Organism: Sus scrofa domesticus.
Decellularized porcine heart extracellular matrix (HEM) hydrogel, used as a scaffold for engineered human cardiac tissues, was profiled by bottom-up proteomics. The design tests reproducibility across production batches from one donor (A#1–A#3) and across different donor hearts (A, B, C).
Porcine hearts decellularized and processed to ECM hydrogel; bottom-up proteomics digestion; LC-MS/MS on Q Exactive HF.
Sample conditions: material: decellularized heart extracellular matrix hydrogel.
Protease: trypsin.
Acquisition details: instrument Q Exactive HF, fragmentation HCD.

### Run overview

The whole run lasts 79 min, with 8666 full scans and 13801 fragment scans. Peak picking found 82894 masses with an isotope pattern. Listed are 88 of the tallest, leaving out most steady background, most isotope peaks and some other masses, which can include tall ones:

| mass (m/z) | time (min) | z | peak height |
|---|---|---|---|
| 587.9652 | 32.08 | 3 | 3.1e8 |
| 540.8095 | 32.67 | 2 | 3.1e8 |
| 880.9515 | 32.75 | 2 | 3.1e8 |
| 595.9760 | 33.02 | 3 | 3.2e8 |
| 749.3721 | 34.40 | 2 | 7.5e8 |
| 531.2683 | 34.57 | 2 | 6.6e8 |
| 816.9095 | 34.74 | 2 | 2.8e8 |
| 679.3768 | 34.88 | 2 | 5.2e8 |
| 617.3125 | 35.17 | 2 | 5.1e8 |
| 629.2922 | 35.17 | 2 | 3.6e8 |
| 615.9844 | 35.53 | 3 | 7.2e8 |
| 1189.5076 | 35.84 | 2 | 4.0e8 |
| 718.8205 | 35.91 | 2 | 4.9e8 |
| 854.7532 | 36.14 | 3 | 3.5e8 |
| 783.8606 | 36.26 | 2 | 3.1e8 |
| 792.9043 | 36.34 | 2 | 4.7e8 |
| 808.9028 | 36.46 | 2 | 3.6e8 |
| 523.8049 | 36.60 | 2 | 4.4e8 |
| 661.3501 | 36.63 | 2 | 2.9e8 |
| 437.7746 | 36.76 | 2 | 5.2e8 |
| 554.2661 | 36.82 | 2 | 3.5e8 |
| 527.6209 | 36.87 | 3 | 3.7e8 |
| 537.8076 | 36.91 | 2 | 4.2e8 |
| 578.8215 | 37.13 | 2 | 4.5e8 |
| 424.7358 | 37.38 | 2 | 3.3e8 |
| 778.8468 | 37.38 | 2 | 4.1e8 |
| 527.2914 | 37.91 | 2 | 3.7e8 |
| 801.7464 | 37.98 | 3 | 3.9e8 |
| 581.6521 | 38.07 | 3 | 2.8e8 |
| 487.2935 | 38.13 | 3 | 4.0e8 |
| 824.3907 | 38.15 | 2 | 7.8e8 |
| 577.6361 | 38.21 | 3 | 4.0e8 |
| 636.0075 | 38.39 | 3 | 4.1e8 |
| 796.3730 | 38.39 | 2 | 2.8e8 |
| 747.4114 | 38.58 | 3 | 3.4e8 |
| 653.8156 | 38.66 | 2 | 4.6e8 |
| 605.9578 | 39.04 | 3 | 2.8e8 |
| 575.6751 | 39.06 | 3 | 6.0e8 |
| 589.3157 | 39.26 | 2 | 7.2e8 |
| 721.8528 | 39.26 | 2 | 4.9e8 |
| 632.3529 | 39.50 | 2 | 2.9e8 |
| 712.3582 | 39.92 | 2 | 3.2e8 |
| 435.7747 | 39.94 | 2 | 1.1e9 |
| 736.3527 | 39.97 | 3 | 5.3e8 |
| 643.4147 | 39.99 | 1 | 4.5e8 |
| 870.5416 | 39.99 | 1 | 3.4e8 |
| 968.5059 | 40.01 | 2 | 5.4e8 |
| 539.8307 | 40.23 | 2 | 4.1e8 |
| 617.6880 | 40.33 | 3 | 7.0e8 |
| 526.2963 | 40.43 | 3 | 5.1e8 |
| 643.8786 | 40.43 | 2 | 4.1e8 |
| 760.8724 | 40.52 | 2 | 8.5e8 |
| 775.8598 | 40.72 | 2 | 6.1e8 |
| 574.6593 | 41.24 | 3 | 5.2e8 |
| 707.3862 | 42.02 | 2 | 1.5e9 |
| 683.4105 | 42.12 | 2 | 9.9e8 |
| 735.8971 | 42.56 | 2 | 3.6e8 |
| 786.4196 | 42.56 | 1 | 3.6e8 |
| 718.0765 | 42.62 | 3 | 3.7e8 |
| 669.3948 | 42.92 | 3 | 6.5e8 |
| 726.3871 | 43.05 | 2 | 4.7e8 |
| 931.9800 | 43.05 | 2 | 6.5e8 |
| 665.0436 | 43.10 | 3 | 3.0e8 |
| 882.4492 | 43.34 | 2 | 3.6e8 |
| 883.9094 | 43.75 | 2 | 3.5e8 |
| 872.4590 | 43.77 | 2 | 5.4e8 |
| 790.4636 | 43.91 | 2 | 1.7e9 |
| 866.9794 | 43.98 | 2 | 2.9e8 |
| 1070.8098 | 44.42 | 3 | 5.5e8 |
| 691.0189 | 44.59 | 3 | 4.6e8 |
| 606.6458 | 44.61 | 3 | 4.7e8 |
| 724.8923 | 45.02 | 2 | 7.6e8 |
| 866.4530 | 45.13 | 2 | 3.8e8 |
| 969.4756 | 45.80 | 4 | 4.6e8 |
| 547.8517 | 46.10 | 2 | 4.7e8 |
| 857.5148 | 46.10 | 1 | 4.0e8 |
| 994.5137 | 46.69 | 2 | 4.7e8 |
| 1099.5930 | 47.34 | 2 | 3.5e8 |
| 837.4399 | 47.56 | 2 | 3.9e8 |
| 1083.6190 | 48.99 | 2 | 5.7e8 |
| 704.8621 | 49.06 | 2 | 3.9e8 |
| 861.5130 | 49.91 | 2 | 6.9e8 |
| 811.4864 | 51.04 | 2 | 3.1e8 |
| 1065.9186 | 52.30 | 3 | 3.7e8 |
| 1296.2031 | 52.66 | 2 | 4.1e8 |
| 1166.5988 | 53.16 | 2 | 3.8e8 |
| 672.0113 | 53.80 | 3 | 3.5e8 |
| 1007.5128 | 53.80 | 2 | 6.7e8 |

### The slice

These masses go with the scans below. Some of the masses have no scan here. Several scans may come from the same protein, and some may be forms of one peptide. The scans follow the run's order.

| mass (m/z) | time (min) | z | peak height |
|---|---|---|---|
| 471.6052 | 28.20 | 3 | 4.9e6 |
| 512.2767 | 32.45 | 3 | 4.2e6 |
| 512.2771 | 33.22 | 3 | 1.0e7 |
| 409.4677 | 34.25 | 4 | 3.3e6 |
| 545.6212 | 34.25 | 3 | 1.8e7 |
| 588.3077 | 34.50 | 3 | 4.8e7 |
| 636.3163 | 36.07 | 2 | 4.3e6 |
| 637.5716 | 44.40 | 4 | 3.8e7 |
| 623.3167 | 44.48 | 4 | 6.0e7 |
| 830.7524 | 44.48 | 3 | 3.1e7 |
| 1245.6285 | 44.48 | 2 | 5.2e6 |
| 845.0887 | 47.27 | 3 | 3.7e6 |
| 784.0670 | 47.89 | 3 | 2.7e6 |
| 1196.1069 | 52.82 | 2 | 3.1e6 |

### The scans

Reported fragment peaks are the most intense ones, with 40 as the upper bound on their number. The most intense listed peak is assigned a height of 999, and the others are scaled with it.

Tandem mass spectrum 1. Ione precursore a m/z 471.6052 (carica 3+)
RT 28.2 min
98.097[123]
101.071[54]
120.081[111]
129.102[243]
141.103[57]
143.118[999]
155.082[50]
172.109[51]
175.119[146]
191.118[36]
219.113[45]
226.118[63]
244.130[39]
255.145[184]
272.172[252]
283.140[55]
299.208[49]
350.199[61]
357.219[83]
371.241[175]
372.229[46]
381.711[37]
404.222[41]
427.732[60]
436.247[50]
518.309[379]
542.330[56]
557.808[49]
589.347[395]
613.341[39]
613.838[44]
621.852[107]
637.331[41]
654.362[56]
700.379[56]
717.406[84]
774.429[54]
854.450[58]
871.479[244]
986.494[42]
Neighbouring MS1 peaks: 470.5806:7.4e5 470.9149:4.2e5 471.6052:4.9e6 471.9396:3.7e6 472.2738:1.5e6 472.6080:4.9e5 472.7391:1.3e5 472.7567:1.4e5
Likeliest peptide: GIKKDPGQAFVPR [very strong]
Protein: a variant or close relative of Alpha-1,4 glucan phosphorylase (A0A4X1V5I1)
Peak annotations: 175.119 is y1 | 272.172 is y2 | 371.241 is y3 | 518.309 is y4 | 589.347 is y5 | 717.406 is y6 | 774.429 is y7 | 871.479 is y8 | 436.247 is y8 2+ | 557.808 is y10 2+ | 621.852 is y11 2+ | 299.208 is b3 | 542.330 is b5 | 255.145 is y2-NH3 | 700.379 is y6-NH3 | 854.450 is y8-NH3 | 427.732 is y8-NH3 2+ | 613.341 is y11-NH3 2+ | 141.103 is b3-H2O 2+ | 404.222 is b8-NH3 2+ | 143.118 is a2 | 155.082 is internal PG | 191.118 is internal AF-CO | 219.113 is internal AF | 244.130 is internal KD | 283.140 is internal PGQ | 101.071 is imm Q | 120.081 is imm F | 613.838 is y11-NH3 2+ isotope

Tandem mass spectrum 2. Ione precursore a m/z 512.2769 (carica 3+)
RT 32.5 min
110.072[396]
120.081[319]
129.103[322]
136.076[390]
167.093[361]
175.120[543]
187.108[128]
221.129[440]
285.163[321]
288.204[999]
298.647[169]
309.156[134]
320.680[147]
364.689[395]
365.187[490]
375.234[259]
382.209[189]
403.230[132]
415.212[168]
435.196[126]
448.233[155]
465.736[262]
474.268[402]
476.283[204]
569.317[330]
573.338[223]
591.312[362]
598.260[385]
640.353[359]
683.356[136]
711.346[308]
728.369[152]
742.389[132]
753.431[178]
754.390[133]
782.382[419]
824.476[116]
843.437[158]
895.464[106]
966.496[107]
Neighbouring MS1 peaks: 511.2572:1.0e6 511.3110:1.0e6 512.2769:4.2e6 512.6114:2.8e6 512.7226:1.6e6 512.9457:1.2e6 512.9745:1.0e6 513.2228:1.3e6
Likeliest peptide: RDYYLALAH(+57.02)TVR [strong]
Protein: Alpha-1,4 glucan phosphorylase (A0A4X1V5I1)
Peak annotations: 175.120 is y1 | 375.234 is y3 | 569.317 is y4 | 285.163 is y4 2+ | 640.353 is y5 | 320.680 is y5 2+ | 753.431 is y6 | 824.476 is y7 | 435.196 is b3 | 598.260 is b4 | 711.346 is b5 | 782.382 is b6 | 895.464 is b7 | 448.233 is b7 2+ | 966.496 is b8 | 754.390 is a6 | 110.072 is imm H | 136.076 is imm Y

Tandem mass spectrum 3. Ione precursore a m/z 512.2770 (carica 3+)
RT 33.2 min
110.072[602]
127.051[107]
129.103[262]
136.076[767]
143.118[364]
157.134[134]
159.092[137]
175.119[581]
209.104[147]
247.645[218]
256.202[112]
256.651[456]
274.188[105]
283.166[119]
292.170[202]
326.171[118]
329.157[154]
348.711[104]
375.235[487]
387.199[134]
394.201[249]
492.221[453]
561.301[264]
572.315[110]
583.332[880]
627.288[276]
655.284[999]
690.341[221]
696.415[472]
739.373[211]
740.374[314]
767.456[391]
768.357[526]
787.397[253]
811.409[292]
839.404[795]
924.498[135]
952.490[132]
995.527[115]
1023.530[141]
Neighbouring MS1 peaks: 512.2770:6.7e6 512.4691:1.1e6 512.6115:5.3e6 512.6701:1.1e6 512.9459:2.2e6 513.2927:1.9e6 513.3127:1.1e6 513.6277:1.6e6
Likeliest peptide: (+57.02)-RDYYLALAHTVR [moderate]
Protein: Alpha-1,4 glucan phosphorylase (A0A4X1V5I1), if the peptide is right
Peak annotations: 175.119 is y1 | 274.188 is y2 | 375.235 is y3 | 256.651 is y4 2+ | 583.332 is y5 | 292.170 is y5 2+ | 696.415 is y6 | 348.711 is y6 2+ | 767.456 is y7 | 329.157 is b2 | 492.221 is b3 | 655.284 is b4 | 839.404 is b6 | 952.490 is b7 | 1023.530 is b8 | 247.645 is y4-H2O 2+ | 283.166 is y5-H2O 2+ | 627.288 is a4 | 811.409 is a6 | 924.498 is a7 | 995.527 is a8 | 209.104 is internal AH | 110.072 is imm H | 136.076 is imm Y

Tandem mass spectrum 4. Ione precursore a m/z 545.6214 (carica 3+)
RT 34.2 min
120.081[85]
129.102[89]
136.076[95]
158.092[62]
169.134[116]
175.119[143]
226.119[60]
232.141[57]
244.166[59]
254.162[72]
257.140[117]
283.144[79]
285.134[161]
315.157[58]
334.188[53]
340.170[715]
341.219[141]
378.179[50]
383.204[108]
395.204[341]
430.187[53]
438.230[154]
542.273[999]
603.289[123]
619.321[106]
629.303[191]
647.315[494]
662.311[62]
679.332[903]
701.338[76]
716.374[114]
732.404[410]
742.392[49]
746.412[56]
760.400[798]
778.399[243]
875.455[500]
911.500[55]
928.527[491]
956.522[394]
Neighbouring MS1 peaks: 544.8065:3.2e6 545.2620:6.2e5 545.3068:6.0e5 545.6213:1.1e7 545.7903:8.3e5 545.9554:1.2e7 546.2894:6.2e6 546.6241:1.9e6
Likeliest peptide: RPEYTLPVHFYGR [very strong]
Protein: Alpha-1,4 glucan phosphorylase (A0A4X1V5I1)
Peak annotations: 175.119 is y1 | 232.141 is y2 | 395.204 is y3 | 542.273 is y4 | 679.332 is y5 | 340.170 is y5 2+ | 778.399 is y6 | 875.455 is y7 | 438.230 is y7 2+ | 254.162 is b2 | 383.204 is b3 | 647.315 is b5 | 760.400 is b6 | 956.522 is b8 | 158.092 is y1-NH3 | 378.179 is y3-NH3 | 662.311 is y5-NH3 | 629.303 is b5-H2O | 315.157 is b5-H2O 2+ | 742.392 is b6-H2O | 619.321 is a5 | 732.404 is a6 | 928.527 is a8 | 257.140 is internal HF-CO | 285.134 is internal HF | 334.188 is internal PVH | 701.338 is internal PVHFYG | 120.081 is imm F | 136.076 is imm Y

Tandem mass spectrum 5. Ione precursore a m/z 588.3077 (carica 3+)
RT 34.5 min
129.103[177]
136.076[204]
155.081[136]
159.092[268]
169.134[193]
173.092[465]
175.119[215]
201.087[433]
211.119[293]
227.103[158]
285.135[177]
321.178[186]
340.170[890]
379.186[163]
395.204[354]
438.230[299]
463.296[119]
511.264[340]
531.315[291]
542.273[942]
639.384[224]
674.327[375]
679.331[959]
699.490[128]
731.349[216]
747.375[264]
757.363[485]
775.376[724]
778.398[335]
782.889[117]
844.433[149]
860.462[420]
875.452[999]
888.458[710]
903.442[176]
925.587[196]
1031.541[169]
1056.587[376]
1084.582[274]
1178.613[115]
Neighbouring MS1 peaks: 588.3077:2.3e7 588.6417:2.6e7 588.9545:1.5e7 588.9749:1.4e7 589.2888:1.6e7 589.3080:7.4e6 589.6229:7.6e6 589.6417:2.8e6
Likeliest peptide: (+57.02)-ARPEYTLPVHFYGR [very weak]; ARPE(+57.02)YTLPVHFYGR [very weak]
Same sequence; the site is what is uncertain.
Protein: Alpha-1,4 glucan phosphorylase (A0A4X1V5I1), if the peptide is right
Peak annotations, taking the likeliest candidate: 175.119 is y1 | 395.204 is y3 | 542.273 is y4 | 679.331 is y5 | 340.170 is y5 2+ | 778.398 is y6 | 875.452 is y7 | 438.230 is y7 2+ | 511.264 is b4 | 674.327 is b5 | 775.376 is b6 | 888.458 is b7 | 1084.582 is b9 | 757.363 is b6-H2O | 379.186 is b6-H2O 2+ | 747.375 is a6 | 860.462 is a7 | 1056.587 is a9 | 227.103 is internal PE | 285.135 is internal HF | 136.076 is imm Y

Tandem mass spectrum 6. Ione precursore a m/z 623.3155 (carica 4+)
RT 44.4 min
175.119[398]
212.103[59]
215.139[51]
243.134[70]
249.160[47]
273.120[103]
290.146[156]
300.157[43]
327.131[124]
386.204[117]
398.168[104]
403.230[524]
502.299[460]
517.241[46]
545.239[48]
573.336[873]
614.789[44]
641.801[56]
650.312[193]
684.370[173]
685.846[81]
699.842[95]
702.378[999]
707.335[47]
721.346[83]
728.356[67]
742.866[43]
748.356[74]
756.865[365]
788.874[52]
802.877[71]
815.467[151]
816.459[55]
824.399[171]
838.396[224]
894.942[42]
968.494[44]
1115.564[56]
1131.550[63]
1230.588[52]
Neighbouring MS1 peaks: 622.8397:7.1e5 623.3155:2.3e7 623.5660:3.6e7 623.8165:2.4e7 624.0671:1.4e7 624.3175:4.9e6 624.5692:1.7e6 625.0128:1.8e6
Likeliest peptide: APNDFKLHDFNVGGYIEAVLDR [very strong]
Protein: Alpha-1,4 glucan phosphorylase (A0A4X1V5I1)
Peak annotations: 175.119 is y1 | 290.146 is y2 | 403.230 is y3 | 502.299 is y4 | 573.336 is y5 | 702.378 is y6 | 815.467 is y7 | 398.168 is b4 | 545.239 is b5 | 650.312 is b11 2+ | 699.842 is b12 2+ | 728.356 is b13 2+ | 756.865 is b14 2+ | 838.396 is b15 2+ | 894.942 is b16 2+ | 273.120 is y2-NH3 | 386.204 is y3-NH3 | 684.370 is y6-H2O | 641.801 is b11-NH3 2+ | 748.356 is b14-NH3 2+ | 517.241 is a5 | 212.103 is internal PN | 215.139 is internal IE-CO | 243.134 is internal IE | 300.157 is internal EAV | 327.131 is internal PND

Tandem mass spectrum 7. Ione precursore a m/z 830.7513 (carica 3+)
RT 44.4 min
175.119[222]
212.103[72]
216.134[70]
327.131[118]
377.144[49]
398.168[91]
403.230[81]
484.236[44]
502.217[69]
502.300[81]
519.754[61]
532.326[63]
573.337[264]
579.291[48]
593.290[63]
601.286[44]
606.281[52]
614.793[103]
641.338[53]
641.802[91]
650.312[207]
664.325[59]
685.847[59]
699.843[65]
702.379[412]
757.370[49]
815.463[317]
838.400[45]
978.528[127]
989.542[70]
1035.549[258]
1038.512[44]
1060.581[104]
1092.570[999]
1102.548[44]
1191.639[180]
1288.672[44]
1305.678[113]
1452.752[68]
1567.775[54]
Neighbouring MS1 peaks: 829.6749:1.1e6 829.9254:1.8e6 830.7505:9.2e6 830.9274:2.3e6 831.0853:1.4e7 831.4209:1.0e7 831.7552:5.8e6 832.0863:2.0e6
Same neutral mass as scan 6, at another charge and at about the same time. The peaks in common include scan 6's b12 2+, b15 2+, y1, y3, y4, y5, y6 and y7.
Likeliest peptide: APNDFKLHDFNVGGYIEAVLDR [very strong]
Protein: Alpha-1,4 glucan phosphorylase (A0A4X1V5I1)
Peak annotations: 175.119 is y1 | 403.230 is y3 | 502.300 is y4 | 573.337 is y5 | 702.379 is y6 | 815.463 is y7 | 978.528 is y8 | 1035.549 is y9 | 1092.570 is y10 | 1191.639 is y11 | 1305.678 is y12 | 1452.752 is y13 | 1567.775 is y14 | 398.168 is b4 | 1038.512 is b9 | 519.754 is b9 2+ | 593.290 is b10 2+ | 650.312 is b11 2+ | 699.843 is b12 2+ | 838.400 is b15 2+ | 641.802 is b11-NH3 2+ | 212.103 is internal PN | 327.131 is internal PND | 377.144 is internal NDF

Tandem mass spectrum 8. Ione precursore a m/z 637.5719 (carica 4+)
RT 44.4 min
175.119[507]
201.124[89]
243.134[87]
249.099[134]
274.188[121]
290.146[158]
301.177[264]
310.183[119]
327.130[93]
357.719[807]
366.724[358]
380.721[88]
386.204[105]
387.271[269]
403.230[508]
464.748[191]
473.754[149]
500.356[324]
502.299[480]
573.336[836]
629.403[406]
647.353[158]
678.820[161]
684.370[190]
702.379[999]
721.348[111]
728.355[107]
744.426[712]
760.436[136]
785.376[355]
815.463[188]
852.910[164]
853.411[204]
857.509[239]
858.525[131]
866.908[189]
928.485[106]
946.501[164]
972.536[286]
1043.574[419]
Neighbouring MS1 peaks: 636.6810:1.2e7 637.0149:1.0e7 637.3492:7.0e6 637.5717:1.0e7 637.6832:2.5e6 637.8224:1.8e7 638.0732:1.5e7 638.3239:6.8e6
Against scan 6, this peptide measures about 57.03 Da heavier. Shared peaks include that scan's y1, y2, y3, y4, y5, y6 and y7. Shifted by that mass, divided by the ion's charge: that scan's b11 2+ to 678.820, b12 2+ to 728.355, b14 2+ to 785.376, b15 2+ to 866.908.
Likeliest peptide: (+57.02)-APNDFKLHDFNVGGYIEAVLDR [weak]; APNDFKLH(+57.02)DFNVGGYIEAVLDR [very weak]
Same sequence; the site is what is uncertain.
Protein: Alpha-1,4 glucan phosphorylase (A0A4X1V5I1), if the peptide is right
Peak annotations, taking the likeliest candidate: 175.119 is y1 | 290.146 is y2 | 403.230 is y3 | 502.299 is y4 | 573.336 is y5 | 702.379 is y6 | 815.463 is y7 | 678.820 is b11 2+ | 728.355 is b12 2+ | 785.376 is b14 2+ | 866.908 is b15 2+ | 386.204 is y3-NH3 | 684.370 is y6-H2O | 243.134 is internal IE | 327.130 is internal PND

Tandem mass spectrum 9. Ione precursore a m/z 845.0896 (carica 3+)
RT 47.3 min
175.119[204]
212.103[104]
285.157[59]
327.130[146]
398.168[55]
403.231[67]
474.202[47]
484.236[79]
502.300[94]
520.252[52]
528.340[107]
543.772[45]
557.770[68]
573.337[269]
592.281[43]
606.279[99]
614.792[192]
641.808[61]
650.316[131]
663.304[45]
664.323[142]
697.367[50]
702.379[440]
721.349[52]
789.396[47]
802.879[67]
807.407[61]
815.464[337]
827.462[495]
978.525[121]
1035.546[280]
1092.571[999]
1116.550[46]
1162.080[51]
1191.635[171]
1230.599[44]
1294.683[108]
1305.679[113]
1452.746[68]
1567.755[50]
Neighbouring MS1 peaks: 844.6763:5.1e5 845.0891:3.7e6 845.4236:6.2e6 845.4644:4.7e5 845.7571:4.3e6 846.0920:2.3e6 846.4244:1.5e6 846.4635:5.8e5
Compared with scan 6, this peptide measures about 43.01 Da heavier. Recurring here: that scan's y1, y3, y4, y5, y6 and y7. Shifted by that mass, divided by the ion's charge: scan 6's b12 2+ to 721.349.
Likeliest peptide: (+43.01)-APNDFKLHDFNVGGYIEAVLDR [moderate]
Protein: Alpha-1,4 glucan phosphorylase (A0A4X1V5I1), if the peptide is right
Peak annotations: 175.119 is y1 | 403.231 is y3 | 502.300 is y4 | 573.337 is y5 | 702.379 is y6 | 815.464 is y7 | 978.525 is y8 | 1035.546 is y9 | 1092.571 is y10 | 1191.635 is y11 | 1305.679 is y12 | 1452.746 is y13 | 212.103 is b2 | 614.792 is b10 2+ | 721.349 is b12 2+ | 606.279 is b10-NH3 2+ | 663.304 is b11-NH3 2+ | 327.130 is internal PND | 474.202 is internal PNDF

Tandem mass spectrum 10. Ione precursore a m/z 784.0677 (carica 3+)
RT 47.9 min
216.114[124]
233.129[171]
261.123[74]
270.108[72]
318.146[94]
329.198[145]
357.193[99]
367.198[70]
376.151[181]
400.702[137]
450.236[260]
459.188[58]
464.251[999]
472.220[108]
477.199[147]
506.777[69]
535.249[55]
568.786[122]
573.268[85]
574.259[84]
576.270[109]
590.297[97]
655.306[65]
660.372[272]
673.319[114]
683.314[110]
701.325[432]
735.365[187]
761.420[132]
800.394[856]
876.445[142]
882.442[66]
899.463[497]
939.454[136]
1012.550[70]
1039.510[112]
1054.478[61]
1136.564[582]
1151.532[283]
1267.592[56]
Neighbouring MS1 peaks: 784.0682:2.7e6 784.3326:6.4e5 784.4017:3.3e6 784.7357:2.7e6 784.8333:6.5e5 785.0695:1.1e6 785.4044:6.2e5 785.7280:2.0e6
Likeliest peptide: (+57.02)-WLDTQVVLAMPYDTPVPGYK [moderate]
Protein: Alpha-1,4 glucan phosphorylase (A0A4X1V5I1), if the peptide is right
Peak annotations: 367.198 is y3 | 464.251 is y4 | 660.372 is y6 | 761.420 is y7 | 876.445 is y8 | 1039.510 is y9 | 1136.564 is y10 | 568.786 is y10 2+ | 1267.592 is y11 | 357.193 is b2 | 472.220 is b3 | 573.268 is b4 | 701.325 is b5 | 800.394 is b6 | 899.463 is b7 | 1012.550 is b8 | 683.314 is b5-H2O | 882.442 is b7-NH3 | 216.114 is a1 | 329.198 is a2 | 233.129 is internal PY-CO | 261.123 is internal PY | 318.146 is internal PGY | 376.151 is internal PYD | 477.199 is internal PYDT | 673.319 is internal PYDTPV

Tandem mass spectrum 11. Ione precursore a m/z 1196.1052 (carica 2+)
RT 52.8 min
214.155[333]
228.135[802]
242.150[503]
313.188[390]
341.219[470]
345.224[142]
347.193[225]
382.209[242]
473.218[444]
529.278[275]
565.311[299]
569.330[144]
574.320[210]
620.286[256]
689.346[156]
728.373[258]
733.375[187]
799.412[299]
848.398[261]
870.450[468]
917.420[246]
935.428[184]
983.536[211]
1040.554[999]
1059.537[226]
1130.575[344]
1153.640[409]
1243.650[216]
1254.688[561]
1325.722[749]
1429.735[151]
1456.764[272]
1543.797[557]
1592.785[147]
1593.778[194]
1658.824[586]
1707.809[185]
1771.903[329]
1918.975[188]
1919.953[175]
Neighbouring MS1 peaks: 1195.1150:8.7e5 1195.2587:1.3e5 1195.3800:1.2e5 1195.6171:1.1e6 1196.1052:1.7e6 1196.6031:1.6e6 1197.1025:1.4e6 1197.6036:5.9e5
Likeliest peptide: (+57.02)-LAAC(+57.02)FLDSMATLGLAAYGYGIR [weak]
Protein: Alpha-1,4 glucan phosphorylase (A0A4X1V5I1), if the peptide is right
Peak annotations: 345.224 is y3 | 565.311 is y5 | 728.373 is y6 | 799.412 is y7 | 870.450 is y8 | 983.536 is y9 | 1040.554 is y10 | 1153.640 is y11 | 1254.688 is y12 | 1325.722 is y13 | 1456.764 is y14 | 1543.797 is y15 | 1658.824 is y16 | 1771.903 is y17 | 1918.975 is y18 | 242.150 is b2 | 313.188 is b3 | 473.218 is b4 | 620.286 is b5 | 733.375 is b6 | 848.398 is b7 | 935.428 is b8 | 1592.785 is b15 | 917.420 is b8-H2O | 214.155 is a2 | 1593.778 is b15 isotope

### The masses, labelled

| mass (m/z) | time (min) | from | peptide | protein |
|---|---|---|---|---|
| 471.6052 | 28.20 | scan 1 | GIKKDPGQAFVPR | a variant or close relative of Alpha-1,4 glucan phosphorylase (A0A4X1V5I1) |
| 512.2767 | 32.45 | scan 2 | RDYYLALAH(+57.02)TVR | Alpha-1,4 glucan phosphorylase (A0A4X1V5I1) |
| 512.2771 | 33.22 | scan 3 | (+57.02)-RDYYLALAHTVR (uncertain) | Alpha-1,4 glucan phosphorylase (A0A4X1V5I1), if the peptide is right |
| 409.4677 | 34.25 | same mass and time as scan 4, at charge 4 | RPEYTLPVHFYGR | Alpha-1,4 glucan phosphorylase (A0A4X1V5I1) |
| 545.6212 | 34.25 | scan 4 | RPEYTLPVHFYGR | Alpha-1,4 glucan phosphorylase (A0A4X1V5I1) |
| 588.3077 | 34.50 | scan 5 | (+57.02)-ARPEYTLPVHFYGR (only a guess) | Alpha-1,4 glucan phosphorylase (A0A4X1V5I1), if the peptide is right |
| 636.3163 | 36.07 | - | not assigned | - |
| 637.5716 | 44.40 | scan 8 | (+57.02)-APNDFKLHDFNVGGYIEAVLDR (uncertain) | Alpha-1,4 glucan phosphorylase (A0A4X1V5I1), if the peptide is right |
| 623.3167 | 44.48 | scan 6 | APNDFKLHDFNVGGYIEAVLDR | Alpha-1,4 glucan phosphorylase (A0A4X1V5I1) |
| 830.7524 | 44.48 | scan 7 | APNDFKLHDFNVGGYIEAVLDR | Alpha-1,4 glucan phosphorylase (A0A4X1V5I1) |
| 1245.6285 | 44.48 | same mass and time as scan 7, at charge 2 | APNDFKLHDFNVGGYIEAVLDR | Alpha-1,4 glucan phosphorylase (A0A4X1V5I1) |
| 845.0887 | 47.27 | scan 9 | (+43.01)-APNDFKLHDFNVGGYIEAVLDR (uncertain) | Alpha-1,4 glucan phosphorylase (A0A4X1V5I1), if the peptide is right |
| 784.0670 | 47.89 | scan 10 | (+57.02)-WLDTQVVLAMPYDTPVPGYK (uncertain) | Alpha-1,4 glucan phosphorylase (A0A4X1V5I1), if the peptide is right |
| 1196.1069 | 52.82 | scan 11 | (+57.02)-LAAC(+57.02)FLDSMATLGLAAYGYGIR (only a guess) | Alpha-1,4 glucan phosphorylase (A0A4X1V5I1), if the peptide is right |

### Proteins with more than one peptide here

- Scans 1, 2, 4, 6 and 7: 4 peptides of Alpha-1,4 glucan phosphorylase (A0A4X1V5I1) or of its close relatives. Scans 3, 5, 8, 9, 10 and 11 may belong here too.